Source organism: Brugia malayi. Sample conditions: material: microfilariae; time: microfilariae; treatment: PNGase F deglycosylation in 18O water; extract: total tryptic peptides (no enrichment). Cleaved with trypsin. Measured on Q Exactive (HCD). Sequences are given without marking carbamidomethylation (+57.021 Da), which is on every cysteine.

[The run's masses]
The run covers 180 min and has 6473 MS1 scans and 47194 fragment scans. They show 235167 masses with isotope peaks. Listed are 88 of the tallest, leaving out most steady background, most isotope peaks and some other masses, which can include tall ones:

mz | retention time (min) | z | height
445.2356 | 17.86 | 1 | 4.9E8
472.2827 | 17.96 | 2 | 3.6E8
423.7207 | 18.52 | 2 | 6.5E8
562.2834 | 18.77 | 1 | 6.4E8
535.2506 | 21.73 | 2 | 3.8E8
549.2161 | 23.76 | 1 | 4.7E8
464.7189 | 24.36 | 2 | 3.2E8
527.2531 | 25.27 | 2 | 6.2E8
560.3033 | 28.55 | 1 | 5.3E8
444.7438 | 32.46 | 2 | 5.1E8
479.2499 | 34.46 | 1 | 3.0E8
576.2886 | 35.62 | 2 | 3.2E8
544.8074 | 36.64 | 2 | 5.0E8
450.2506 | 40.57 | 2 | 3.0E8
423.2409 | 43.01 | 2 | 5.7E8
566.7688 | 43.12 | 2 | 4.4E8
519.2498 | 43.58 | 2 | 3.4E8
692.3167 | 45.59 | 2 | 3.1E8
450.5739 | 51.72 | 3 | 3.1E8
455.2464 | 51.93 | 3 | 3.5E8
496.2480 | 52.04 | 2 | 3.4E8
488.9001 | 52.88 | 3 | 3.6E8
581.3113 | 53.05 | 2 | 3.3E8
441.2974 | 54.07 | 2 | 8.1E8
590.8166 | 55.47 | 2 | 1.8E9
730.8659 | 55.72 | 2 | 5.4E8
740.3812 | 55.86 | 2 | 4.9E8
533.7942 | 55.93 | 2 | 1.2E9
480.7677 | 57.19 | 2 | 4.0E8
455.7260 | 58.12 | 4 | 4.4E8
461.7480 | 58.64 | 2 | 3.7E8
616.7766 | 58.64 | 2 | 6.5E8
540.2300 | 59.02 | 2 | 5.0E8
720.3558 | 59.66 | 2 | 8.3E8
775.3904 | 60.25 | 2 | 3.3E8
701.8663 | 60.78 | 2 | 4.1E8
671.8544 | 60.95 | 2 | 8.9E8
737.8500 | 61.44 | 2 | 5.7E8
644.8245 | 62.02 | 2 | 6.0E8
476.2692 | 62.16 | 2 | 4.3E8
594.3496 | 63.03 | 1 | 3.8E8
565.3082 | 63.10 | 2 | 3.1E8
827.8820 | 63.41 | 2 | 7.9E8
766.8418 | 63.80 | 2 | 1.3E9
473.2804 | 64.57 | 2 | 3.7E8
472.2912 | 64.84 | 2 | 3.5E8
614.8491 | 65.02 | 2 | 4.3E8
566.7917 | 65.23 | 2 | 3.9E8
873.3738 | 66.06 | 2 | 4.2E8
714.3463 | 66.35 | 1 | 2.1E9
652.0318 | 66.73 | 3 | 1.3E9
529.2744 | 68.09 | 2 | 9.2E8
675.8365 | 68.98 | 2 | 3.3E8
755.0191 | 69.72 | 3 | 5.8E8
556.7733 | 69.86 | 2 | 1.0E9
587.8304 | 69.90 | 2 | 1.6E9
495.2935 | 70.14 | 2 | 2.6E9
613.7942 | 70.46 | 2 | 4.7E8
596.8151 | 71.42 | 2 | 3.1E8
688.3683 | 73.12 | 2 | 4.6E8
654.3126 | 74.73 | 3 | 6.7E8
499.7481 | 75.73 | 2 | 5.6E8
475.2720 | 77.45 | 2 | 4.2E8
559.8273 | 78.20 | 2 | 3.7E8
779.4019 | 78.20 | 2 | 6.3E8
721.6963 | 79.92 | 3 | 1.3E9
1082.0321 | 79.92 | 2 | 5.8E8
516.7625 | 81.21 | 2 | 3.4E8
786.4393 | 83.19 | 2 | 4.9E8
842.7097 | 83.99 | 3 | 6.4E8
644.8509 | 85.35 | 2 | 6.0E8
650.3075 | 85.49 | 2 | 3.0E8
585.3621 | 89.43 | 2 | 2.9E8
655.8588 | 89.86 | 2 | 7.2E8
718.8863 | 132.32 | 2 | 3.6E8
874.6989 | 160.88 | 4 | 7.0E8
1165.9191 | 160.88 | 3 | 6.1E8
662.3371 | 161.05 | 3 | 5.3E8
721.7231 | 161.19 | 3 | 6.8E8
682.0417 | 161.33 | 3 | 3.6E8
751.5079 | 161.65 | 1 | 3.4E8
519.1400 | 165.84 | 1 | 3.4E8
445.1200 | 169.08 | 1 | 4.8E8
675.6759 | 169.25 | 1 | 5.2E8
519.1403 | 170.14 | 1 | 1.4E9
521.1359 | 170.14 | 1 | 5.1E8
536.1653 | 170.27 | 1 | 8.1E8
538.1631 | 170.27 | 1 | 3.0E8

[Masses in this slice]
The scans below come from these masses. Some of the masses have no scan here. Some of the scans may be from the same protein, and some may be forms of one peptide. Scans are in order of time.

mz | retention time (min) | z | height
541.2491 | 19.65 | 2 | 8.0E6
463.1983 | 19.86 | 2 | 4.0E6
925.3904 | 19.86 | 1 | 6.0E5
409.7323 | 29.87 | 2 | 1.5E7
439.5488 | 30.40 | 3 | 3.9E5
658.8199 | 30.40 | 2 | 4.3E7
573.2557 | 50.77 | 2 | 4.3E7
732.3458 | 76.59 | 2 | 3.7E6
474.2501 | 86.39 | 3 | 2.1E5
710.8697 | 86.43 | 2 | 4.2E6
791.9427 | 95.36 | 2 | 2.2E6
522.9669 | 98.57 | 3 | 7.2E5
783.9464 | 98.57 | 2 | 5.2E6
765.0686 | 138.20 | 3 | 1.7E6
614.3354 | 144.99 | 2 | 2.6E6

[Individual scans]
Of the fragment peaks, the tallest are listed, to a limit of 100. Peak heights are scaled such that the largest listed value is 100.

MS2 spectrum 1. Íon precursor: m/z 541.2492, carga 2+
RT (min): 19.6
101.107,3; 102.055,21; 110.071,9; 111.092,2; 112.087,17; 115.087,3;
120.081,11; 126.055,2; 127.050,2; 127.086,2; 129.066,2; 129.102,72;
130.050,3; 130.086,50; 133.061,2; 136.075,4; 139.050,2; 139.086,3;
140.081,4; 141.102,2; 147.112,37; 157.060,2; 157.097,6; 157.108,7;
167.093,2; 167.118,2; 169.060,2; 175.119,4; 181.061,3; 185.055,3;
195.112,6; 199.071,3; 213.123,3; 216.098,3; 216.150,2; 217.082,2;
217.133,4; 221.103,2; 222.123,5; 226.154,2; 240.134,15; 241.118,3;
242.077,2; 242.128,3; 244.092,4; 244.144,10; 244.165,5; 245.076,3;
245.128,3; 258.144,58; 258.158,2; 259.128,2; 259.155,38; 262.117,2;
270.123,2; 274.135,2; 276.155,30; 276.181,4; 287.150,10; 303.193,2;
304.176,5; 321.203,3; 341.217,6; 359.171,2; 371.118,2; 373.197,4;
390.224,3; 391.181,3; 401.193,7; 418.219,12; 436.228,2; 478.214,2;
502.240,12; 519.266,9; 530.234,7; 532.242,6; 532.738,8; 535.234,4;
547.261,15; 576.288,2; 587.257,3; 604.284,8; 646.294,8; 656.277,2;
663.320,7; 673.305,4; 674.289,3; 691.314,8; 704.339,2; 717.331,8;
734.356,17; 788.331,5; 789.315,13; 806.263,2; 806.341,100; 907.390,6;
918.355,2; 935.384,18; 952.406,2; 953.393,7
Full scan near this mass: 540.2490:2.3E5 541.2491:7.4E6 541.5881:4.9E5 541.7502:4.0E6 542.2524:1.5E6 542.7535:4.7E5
Leading candidate: RFNEGSDEK (0.99)
Fragment assignments: 101.107 is immonium K | 102.055 is immonium E | 112.087 is immonium R-NH3 | 120.081 is immonium F | 129.102 is y1-H2O | 130.086 is y1-NH3 | 147.112 is y1 | 216.098 is NE-CO internal | 217.082 is DE-CO internal | 244.092 is NE internal | 245.076 is DE internal | 258.144 is y2-H2O | 259.128 is y2-NH3 | 262.117 is FN internal | 274.135 is b4 2+ | 276.155 is y2 | 276.181 is a2 | 287.150 is b2-NH3 | 304.176 is b2 | 390.224 is a3 | 391.181 is y3 | 401.193 is b3-NH3 | 418.219 is b3 | 478.214 is y4 | 519.266 is a4 | 530.234 is b4-NH3 | 532.242 is precursor-H2O 2+ | 532.738 is precursor-NH3 2+ | 535.234 is y5 | 547.261 is b4 | 576.288 is a5 | 587.257 is b5-NH3 | 604.284 is b5 | 663.320 is a6 | 673.305 is b6-H2O | 674.289 is b6-NH3 | 691.314 is b6 | 788.331 is b7-H2O | 789.315 is b7-NH3 | 806.341 is b7 | 907.390 is a8 | 918.355 is b8-NH3 | 935.384 is b8

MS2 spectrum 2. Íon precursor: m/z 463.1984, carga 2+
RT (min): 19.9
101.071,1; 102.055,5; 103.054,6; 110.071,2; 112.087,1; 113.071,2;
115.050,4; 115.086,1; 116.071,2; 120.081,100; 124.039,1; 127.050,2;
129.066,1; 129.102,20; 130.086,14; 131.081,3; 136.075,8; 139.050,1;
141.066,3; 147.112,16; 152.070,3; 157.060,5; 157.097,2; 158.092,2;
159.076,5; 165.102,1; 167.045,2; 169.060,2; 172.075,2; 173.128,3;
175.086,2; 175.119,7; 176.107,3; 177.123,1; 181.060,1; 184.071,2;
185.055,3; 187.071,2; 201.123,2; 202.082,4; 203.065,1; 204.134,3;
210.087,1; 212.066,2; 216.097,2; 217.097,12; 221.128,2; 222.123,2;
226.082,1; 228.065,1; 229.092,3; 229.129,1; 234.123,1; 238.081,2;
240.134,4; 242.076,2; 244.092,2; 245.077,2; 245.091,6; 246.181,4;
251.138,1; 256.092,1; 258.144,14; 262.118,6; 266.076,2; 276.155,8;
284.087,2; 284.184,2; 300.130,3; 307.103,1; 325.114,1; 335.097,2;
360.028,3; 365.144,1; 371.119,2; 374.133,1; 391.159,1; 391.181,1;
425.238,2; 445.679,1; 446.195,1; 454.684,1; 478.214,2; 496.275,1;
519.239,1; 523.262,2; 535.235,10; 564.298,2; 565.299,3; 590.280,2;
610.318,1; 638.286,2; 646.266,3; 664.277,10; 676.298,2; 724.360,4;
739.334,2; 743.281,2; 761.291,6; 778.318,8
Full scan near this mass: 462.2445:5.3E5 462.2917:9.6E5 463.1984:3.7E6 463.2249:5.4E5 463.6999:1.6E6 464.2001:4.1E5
Compared with scan 1, the neutral mass is about 156.10 Da lighter. The peaks in common include that scan's y1, y2, y3, y4 and y5. Moved by the same mass: that scan's b3 to 262.118 (b2 here), b4 to 391.159 (b3 here).
Leading candidate: FNEGSDEK (0.99)
Fragment assignments: 102.055 is immonium E | 120.081 is immonium F | 129.102 is y1-H2O | 130.086 is y1-NH3 | 147.112 is y1 | 159.076 is EG-CO internal | 169.060 is EG-H2O internal | 185.055 is SD-H2O internal | 187.071 is EG internal | 203.065 is SD internal | 216.097 is NE-CO internal | 226.082 is NE-H2O internal | 234.123 is a2 | 244.092 is NE internal | 245.077 is DE internal | 245.091 is b2-NH3 | 258.144 is y2-H2O | 262.118 is b2 | 276.155 is y2 | 374.133 is b3-NH3 | 391.159 is b3 | 391.181 is y3 | 454.684 is precursor-NH3 2+ | 478.214 is y4 | 535.235 is y5 | 646.266 is y6-H2O | 664.277 is y6 | 761.291 is y7-NH3 | 778.318 is y7

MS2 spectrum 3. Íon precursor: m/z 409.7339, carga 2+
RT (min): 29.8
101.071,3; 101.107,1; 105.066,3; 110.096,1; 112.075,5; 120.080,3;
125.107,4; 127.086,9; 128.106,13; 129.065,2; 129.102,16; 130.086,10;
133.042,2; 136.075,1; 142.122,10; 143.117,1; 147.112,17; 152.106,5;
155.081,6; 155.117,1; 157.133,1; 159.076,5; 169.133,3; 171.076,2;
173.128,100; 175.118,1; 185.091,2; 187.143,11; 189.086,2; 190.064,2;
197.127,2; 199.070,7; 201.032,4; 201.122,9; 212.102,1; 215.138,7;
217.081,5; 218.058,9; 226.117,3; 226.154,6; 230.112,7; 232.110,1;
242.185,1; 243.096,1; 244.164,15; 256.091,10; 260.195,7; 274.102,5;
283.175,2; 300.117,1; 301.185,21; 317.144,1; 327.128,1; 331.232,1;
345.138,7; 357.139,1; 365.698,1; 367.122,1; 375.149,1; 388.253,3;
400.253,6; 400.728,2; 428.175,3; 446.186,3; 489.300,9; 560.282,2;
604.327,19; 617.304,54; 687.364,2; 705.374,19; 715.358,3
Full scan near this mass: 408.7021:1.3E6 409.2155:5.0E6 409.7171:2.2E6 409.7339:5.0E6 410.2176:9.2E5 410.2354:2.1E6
Leading candidate: LTDTGAIK (0.99)
Fragment assignments: 101.107 is immonium K | 129.102 is y1-H2O | 130.086 is y1-NH3 | 147.112 is y1 | 187.143 is a2 | 197.127 is b2-H2O | 212.102 is TGA-H2O internal | 215.138 is b2 | 230.112 is TGA internal | 242.185 is y2-H2O | 256.091 is DTG-H2O internal | 260.195 is y2 | 274.102 is DTG internal | 331.232 is y3 | 345.138 is DTGA internal | 375.149 is TDTG internal | 388.253 is y4 | 400.728 is precursor-H2O 2+ | 489.300 is y5 | 604.327 is y6 | 687.364 is y7-H2O | 705.374 is y7
Further peaks fit a co-eluting peptide: SIGCVGPK (2+, m/z 409.22): 201.122 is b2 | 244.164 is y2 | 301.185 is y3 | 400.253 is y4 | 560.282 is y5 | 617.304 is y6

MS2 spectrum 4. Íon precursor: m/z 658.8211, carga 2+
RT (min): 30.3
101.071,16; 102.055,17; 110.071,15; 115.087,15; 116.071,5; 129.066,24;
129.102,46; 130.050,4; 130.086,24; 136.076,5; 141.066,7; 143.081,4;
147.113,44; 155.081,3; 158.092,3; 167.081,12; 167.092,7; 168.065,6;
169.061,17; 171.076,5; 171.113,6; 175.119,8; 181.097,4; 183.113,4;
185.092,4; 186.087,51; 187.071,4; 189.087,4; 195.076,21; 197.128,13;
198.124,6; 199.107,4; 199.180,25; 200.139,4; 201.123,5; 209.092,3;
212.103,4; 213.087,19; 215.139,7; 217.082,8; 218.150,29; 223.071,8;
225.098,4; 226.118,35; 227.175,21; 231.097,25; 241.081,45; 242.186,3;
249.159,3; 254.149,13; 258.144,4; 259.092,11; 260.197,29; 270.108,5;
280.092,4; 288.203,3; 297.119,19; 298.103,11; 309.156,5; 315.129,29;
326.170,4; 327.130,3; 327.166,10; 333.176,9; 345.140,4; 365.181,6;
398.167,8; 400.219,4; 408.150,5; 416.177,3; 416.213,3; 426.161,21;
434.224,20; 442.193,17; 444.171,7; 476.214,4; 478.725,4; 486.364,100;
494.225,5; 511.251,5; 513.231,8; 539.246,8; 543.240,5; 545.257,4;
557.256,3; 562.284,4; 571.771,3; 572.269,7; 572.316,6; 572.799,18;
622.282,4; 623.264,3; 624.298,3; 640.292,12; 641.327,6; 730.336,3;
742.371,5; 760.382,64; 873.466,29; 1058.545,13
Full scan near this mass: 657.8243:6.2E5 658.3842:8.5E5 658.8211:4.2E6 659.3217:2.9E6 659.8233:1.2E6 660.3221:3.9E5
Leading candidate: EEGQITPQTDAK (0.99)
Fragment assignments: 101.071 is immonium Q | 102.055 is a1 | 129.102 is y1-H2O | 130.086 is y1-NH3 | 147.113 is y1 | 200.139 is y2-H2O | 201.123 is y2-NH3 | 218.150 is y2 | 231.097 is a2 | 241.081 is b2-H2O | 259.092 is b2 | 297.119 is EGQ-H2O internal | 298.103 is b3-H2O | 309.156 is TPQ-H2O internal | 315.129 is EGQ internal | 327.130 is QTD-H2O internal | 327.166 is TPQ internal | 333.176 is y3 | 345.140 is QTD internal | 400.219 is GQIT internal | 416.177 is a4 | 416.213 is y4-H2O | 426.161 is b4-H2O | 434.224 is y4 | 442.193 is PQTD internal | 444.171 is b4 | 513.231 is PQTDA internal | 539.246 is b5-H2O | 545.257 is y5-NH3 | 557.256 is b5 | 562.284 is y5 | 640.292 is b6-H2O | 641.327 is y6-H2O | 742.371 is y7-H2O | 760.382 is y7 | 873.466 is y8 | 1058.545 is y10

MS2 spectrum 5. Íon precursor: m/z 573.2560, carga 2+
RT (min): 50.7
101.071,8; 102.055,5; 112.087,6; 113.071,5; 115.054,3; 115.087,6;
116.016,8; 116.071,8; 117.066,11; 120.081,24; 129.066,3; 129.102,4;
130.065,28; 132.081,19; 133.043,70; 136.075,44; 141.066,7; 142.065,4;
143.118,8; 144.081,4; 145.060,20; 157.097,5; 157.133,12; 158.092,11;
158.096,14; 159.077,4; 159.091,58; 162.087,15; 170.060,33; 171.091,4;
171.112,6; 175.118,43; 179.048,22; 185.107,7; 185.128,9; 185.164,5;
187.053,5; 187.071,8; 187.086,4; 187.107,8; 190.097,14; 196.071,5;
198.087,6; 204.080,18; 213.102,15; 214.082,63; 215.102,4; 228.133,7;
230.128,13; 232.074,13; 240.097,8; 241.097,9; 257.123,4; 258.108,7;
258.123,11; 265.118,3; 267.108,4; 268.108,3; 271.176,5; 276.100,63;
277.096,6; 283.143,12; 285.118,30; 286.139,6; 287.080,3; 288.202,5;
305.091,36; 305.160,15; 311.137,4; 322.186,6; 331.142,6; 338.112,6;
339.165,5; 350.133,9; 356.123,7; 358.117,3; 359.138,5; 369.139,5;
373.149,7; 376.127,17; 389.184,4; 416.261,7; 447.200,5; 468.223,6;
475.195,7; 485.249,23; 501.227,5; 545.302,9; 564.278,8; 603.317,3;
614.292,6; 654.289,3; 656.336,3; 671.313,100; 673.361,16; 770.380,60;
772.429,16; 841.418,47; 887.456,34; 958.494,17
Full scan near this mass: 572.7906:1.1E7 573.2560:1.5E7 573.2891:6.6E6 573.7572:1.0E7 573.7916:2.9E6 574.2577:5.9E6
Leading candidate: SGCAVGEYFR (0.99)
Fragment assignments: 102.055 is immonium E | 112.087 is immonium R-NH3 | 117.066 is a2 | 120.081 is immonium F | 133.043 is immonium C(cam) | 136.075 is immonium Y | 145.060 is b2 | 158.092 is y1-NH3 | 175.118 is y1 | 228.133 is AVG internal | 277.096 is a3 | 286.139 is VGE internal | 287.080 is b3-H2O | 305.091 is b3 | 305.160 is y2-NH3 | 322.186 is y2 | 331.142 is CAV internal | 350.133 is GEY internal | 358.117 is b4-H2O | 376.127 is b4 | 447.200 is a5 | 468.223 is y3-NH3 | 475.195 is b5 | 485.249 is y3 | 501.227 is y8 2+ | 614.292 is y4 | 654.289 is y5-NH3 | 671.313 is y5 | 770.380 is y6 | 841.418 is y7

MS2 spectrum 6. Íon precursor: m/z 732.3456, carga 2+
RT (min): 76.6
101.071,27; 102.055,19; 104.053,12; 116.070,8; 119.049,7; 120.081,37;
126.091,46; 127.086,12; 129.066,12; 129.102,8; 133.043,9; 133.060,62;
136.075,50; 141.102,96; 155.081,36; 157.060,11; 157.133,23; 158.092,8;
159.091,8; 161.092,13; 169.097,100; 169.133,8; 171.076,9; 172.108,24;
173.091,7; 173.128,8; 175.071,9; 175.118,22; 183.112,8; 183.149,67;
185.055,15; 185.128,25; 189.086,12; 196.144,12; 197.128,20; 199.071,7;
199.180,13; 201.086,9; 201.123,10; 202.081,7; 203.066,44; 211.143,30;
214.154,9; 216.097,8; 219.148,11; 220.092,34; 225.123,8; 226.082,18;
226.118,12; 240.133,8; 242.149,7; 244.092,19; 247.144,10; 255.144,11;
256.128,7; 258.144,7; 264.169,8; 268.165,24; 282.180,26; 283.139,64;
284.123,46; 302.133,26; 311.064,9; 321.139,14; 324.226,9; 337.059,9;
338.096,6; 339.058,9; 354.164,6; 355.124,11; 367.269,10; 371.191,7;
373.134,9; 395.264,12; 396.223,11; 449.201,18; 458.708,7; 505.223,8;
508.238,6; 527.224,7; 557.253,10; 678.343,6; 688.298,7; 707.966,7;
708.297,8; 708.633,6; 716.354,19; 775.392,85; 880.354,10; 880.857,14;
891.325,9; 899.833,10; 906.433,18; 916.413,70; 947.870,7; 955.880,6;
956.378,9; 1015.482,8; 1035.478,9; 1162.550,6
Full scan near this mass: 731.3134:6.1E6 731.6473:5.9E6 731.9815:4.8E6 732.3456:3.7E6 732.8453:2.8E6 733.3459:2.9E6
Leading candidate: DSVFVPAGWDNEK (0.99)
Fragment assignments: 102.055 is immonium E | 120.081 is immonium F | 129.102 is y1-H2O | 159.091 is immonium W | 175.071 is a2 | 185.055 is b2-H2O | 203.066 is b2 | 258.144 is y2-H2O | 284.123 is b3-H2O | 302.133 is b3 | 449.201 is b4 | 458.708 is y8 2+ | 505.223 is y4 | 716.354 is b7 | 916.413 is y8 | 1015.482 is y9 | 1162.550 is y10

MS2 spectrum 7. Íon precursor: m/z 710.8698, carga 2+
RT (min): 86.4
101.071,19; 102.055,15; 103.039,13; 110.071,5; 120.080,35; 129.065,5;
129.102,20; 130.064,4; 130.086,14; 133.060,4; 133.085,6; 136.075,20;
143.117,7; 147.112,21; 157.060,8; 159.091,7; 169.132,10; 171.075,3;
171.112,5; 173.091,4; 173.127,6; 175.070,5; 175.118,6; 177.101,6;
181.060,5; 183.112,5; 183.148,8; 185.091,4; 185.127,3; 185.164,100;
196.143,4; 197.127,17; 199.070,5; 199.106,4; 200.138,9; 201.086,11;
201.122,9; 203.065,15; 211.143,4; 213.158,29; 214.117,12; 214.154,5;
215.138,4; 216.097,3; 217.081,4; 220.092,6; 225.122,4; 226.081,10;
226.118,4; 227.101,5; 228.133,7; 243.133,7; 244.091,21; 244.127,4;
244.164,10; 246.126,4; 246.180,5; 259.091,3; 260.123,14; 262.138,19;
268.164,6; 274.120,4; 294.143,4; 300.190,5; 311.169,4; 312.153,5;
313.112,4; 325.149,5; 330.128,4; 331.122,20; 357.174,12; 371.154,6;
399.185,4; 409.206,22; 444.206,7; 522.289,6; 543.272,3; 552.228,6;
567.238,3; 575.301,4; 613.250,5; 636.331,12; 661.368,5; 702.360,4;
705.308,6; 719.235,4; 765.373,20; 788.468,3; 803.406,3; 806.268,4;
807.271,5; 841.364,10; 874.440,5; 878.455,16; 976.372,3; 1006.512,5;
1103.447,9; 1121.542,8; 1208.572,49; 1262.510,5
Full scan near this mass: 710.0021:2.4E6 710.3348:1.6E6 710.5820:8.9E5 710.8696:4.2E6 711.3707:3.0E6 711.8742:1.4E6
Leading candidate: VISDQIENIFDK (0.99)
Fragment assignments: 101.071 is immonium Q | 102.055 is immonium E | 120.080 is immonium F | 129.102 is y1-H2O | 130.086 is y1-NH3 | 147.112 is y1 | 185.164 is a2 | 213.158 is b2 | 244.127 is y2-H2O | 262.138 is y2 | 300.190 is b3 | 313.112 is SDQ-H2O internal | 331.122 is SDQ internal | 357.174 is DQI internal | 409.206 is y3 | 444.206 is ISDQ internal | 522.289 is y4 | 543.272 is b5 | 636.331 is y5 | 765.373 is y6 | 878.455 is y7 | 1006.512 is y8 | 1121.542 is y9 | 1208.572 is y10

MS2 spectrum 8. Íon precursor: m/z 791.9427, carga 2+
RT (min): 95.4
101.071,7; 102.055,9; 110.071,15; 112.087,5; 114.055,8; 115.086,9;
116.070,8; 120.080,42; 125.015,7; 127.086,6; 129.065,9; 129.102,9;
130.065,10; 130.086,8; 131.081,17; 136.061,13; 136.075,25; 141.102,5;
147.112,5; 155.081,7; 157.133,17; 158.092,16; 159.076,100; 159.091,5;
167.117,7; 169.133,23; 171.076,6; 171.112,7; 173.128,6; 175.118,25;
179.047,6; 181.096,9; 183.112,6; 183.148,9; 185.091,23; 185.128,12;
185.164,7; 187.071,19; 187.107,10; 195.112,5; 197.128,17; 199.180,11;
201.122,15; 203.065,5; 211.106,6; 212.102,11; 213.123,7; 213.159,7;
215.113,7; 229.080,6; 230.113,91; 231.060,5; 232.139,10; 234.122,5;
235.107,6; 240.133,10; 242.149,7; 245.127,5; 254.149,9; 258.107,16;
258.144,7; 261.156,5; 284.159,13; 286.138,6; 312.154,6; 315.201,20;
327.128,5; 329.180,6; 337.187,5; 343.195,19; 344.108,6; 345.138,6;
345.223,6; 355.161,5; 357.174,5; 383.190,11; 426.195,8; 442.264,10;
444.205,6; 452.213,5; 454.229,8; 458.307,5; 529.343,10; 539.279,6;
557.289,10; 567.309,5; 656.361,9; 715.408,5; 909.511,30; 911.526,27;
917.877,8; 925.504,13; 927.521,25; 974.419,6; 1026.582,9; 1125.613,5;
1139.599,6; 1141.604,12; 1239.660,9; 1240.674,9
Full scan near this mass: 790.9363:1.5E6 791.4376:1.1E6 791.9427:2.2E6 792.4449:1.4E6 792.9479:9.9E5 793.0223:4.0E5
Leading candidate: TGAIVDVP[Oxidation]VGEALLGR (0.75)
Fragment assignments: 102.055 is immonium E | 112.087 is immonium R-NH3 | 131.081 is a2 | 158.092 is y1-NH3 | 159.076 is b2 | 175.118 is y1 | 212.102 is b3-H2O | 215.113 is y2-NH3 | 230.113 is b3 | 232.139 is y2 | 242.149 is GAI internal | 258.107 is GEA internal | 286.138 is VGE internal | 315.201 is a4 | 343.195 is b4 | 345.223 is y3 | 357.174 is VGEA internal | 442.264 is b5 | 458.307 is y4 | 529.343 is y5 | 539.279 is b6-H2O | 557.289 is b6 | 656.361 is b7 | 715.408 is y7 | 909.511 is y9-H2O | 925.504 is b10 | 927.521 is y9 | 1026.582 is y10 | 1141.604 is y11 | 1240.674 is y12

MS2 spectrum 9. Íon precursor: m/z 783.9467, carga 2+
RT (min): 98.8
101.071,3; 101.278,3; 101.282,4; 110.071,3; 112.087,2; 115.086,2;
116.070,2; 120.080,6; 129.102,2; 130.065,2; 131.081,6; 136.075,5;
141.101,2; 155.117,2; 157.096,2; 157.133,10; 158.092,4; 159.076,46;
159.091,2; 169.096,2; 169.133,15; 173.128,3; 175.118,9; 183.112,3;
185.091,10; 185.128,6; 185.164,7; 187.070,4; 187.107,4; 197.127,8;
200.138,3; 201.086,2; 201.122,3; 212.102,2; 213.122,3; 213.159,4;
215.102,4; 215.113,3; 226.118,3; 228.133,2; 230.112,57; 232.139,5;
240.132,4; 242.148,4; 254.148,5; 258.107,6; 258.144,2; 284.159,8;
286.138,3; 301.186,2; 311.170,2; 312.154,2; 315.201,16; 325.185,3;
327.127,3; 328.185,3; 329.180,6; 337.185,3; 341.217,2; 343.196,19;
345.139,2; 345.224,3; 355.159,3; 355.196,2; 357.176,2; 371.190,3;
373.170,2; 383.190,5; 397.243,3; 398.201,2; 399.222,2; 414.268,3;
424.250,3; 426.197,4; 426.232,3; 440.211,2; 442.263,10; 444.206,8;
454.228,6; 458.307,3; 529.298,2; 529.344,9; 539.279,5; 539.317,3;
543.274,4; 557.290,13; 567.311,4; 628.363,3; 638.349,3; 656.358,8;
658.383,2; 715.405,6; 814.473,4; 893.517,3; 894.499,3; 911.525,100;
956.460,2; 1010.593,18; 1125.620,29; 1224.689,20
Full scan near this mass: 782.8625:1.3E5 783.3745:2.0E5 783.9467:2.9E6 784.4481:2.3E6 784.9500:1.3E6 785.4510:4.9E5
Leading candidate: TGAIVDVPVGEALLGR (0.99)
Fragment assignments: 112.087 is immonium R-NH3 | 129.102 is VG-CO internal | 131.081 is a2 | 157.096 is VG internal | 157.133 is AI-CO internal | 158.092 is y1-NH3 | 159.076 is b2 | 169.133 is VP-CO internal | 175.118 is y1 | 185.128 is AI internal | 185.164 is IV-CO internal | 187.070 is GE internal | 187.107 is VD-CO internal | 197.127 is VP internal | 201.086 is EA internal | 212.102 is b3-H2O | 213.159 is IV internal | 215.102 is VD internal | 215.113 is y2-NH3 | 230.112 is b3 | 232.139 is y2 | 242.148 is GAI internal | 254.148 is PVG internal | 258.107 is GEA internal | 286.138 is VGE internal | 312.154 is DVP internal | 315.201 is a4 | 325.185 is b4-H2O | 328.185 is IVD internal | 341.217 is GAIV internal | 343.196 is b4 | 345.224 is y3 | 357.176 is VGEA internal | 371.190 is GEAL internal | 383.190 is PVGE internal | 399.222 is AIVD internal | 414.268 is a5 | 424.250 is b5-H2O | 442.263 is b5 | 454.228 is PVGEA internal | 458.307 is y4 | 529.298 is a6 | 529.344 is y5 | 539.279 is b6-H2O | 557.290 is b6 | 567.311 is PVGEAL internal | 628.363 is a7 | 638.349 is b7-H2O | 656.358 is b7 | 658.383 is y6 | 715.405 is y7 | 814.473 is y8 | 893.517 is y9-H2O | 894.499 is y9-NH3 | 911.525 is y9 | 1010.593 is y10 | 1125.620 is y11 | 1224.689 is y12

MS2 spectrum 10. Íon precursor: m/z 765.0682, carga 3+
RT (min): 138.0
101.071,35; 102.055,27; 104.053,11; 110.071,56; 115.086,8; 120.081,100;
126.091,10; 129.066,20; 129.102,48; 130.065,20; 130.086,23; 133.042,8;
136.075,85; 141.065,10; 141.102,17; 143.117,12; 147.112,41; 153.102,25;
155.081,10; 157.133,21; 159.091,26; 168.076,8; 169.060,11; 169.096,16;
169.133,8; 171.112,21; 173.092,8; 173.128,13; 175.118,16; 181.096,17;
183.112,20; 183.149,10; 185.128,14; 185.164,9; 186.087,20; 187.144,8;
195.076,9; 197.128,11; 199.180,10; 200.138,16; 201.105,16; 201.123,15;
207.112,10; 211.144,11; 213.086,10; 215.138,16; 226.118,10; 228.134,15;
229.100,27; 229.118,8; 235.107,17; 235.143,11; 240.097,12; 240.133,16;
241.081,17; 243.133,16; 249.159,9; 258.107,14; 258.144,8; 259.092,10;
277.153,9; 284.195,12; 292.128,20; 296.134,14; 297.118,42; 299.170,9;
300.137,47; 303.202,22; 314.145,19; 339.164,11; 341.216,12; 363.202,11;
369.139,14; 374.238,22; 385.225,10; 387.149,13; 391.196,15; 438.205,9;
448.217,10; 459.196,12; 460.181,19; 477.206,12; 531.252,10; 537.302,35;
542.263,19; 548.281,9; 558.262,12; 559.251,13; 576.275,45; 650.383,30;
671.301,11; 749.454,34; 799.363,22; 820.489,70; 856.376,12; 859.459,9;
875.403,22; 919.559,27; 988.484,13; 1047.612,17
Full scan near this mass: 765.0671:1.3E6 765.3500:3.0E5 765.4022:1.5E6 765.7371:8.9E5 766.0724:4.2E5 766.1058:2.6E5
Leading candidate: QGQYVPMAIEEQVAVIYAGVK (0.99)
Fragment assignments: 101.071 is a1 | 102.055 is immonium E | 104.053 is immonium M | 129.102 is y1-H2O | 130.086 is y1-NH3 | 136.075 is immonium Y | 147.112 is y1 | 168.076 is b2-H2O | 169.060 is b2-NH3 | 186.087 is b2 | 228.134 is AGV internal | 284.195 is AVI internal | 292.128 is YAG internal | 296.134 is b3-H2O | 297.118 is b3-NH3 | 299.170 is QVA internal | 300.137 is PMA internal | 303.202 is y3 | 314.145 is b3 | 369.139 is EEQ-H2O internal | 374.238 is y4 | 387.149 is EEQ internal | 391.196 is QYV internal | 448.217 is GQYV internal | 459.196 is b4-H2O | 460.181 is b4-NH3 | 477.206 is b4 | 537.302 is y5 | 542.263 is PMAIE internal | 548.281 is a5 | 558.262 is b5-H2O | 559.251 is b5-NH3 | 576.275 is b5 | 650.383 is y6 | 671.301 is PMAIEE internal | 749.454 is y7 | 820.489 is y8 | 859.459 is y16 2+ | 875.403 is b8 | 919.559 is y9 | 988.484 is b9 | 1047.612 is y10

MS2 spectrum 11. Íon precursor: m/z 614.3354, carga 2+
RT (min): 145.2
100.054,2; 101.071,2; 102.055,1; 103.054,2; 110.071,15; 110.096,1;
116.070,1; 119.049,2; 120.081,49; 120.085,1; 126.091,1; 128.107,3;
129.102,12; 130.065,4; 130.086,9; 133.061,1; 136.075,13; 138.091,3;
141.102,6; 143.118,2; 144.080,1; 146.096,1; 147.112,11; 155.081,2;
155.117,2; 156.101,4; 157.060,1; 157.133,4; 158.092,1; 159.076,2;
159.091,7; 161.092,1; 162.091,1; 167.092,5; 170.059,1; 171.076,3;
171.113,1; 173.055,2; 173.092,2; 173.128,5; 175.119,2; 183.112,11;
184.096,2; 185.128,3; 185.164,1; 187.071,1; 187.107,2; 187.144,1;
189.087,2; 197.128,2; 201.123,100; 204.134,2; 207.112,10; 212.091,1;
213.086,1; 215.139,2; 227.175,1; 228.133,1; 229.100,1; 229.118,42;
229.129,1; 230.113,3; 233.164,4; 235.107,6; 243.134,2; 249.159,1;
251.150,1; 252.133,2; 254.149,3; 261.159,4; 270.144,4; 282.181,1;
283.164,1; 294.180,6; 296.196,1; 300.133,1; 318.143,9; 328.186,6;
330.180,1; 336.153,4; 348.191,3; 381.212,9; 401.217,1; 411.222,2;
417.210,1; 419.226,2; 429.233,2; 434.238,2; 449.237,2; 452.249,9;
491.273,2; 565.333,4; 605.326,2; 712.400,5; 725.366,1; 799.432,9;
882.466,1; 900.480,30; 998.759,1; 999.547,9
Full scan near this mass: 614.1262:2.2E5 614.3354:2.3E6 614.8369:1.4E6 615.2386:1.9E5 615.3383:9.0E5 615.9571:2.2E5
Leading candidate: DLVTSFIASFK (0.99)
Fragment assignments: 120.081 is immonium F | 129.102 is y1-H2O | 130.086 is y1-NH3 | 147.112 is y1 | 157.133 is IA-CO internal | 159.076 is AS internal | 161.092 is TS-CO internal | 171.076 is TS-H2O internal | 185.128 is IA internal | 189.087 is TS internal | 201.123 is a2 | 207.112 is SF-CO internal | 229.118 is b2 | 233.164 is FI-CO internal | 235.107 is SF internal | 261.159 is FI internal | 294.180 is y2 | 318.143 is TSF-H2O internal | 328.186 is b3 | 336.153 is TSF internal | 348.191 is y6-NH3 2+ | 381.212 is y3 | 411.222 is b4-H2O | 419.226 is SFIA internal | 429.233 is b4 | 434.238 is y4-H2O | 449.237 is TSFI internal | 452.249 is y4 | 491.273 is y9-H2O 2+ | 565.333 is y5 | 605.326 is precursor-H2O 2+ | 712.400 is y6 | 799.432 is y7 | 882.466 is y8-H2O | 900.480 is y8 | 999.547 is y9

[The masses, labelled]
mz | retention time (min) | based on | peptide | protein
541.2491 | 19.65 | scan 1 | RFNEGSDEK | ATP synthase subunit alpha (A0A0K0IZ73)
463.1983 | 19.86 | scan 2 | FNEGSDEK | ATP synthase subunit alpha (A0A0K0IZ73)
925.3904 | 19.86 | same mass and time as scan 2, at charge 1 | FNEGSDEK | ATP synthase subunit alpha (A0A0K0IZ73)
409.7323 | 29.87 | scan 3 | LTDTGAIK | ATP synthase subunit alpha (A0A0K0IZ73)
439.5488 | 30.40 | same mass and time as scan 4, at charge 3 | EEGQITPQTDAK | ATP synthase subunit alpha (A0A0K0IZ73)
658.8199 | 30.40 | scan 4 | EEGQITPQTDAK | ATP synthase subunit alpha (A0A0K0IZ73)
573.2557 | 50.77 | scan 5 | SGCAVGEYFR | ATP synthase subunit alpha (A0A0K0IZ73)
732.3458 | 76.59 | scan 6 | DSVFVPAGWDNEK | bma-dli-1
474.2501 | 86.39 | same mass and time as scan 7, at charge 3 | VISDQIENIFDK | bma-dli-1
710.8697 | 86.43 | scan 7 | VISDQIENIFDK | bma-dli-1
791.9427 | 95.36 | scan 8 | TGAIVDVP[Oxidation]VGEALLGR (uncertain) | ATP synthase subunit alpha (A0A0K0IZ73), if the peptide is right
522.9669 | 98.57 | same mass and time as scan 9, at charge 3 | TGAIVDVPVGEALLGR | ATP synthase subunit alpha (A0A0K0IZ73)
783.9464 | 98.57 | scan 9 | TGAIVDVPVGEALLGR | ATP synthase subunit alpha (A0A0K0IZ73)
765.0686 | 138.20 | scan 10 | QGQYVPMAIEEQVAVIYAGVK | ATP synthase subunit alpha (A0A0K0IZ73)
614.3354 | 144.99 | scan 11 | DLVTSFIASFK | ATP synthase subunit alpha (A0A0K0IZ73)

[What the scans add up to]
- Scans 1, 2, 3, 4, 5, 9, 10 and 11: 8 peptides of ATP synthase subunit alpha (Bm13837, A0A0K0IZ73). These scans cover residues 117-132, 214-222, 246-253, 275-284, 456-476, 511-522 and 525-535 of its 536 residues. Scan 8 may belong here too.
- Scans 6 and 7: 2 peptides of Dynein light intermediate chain (bma-dli-1, A0A1U7F3S8). These scans cover residues 164-175 and 304-316 of its 452 residues.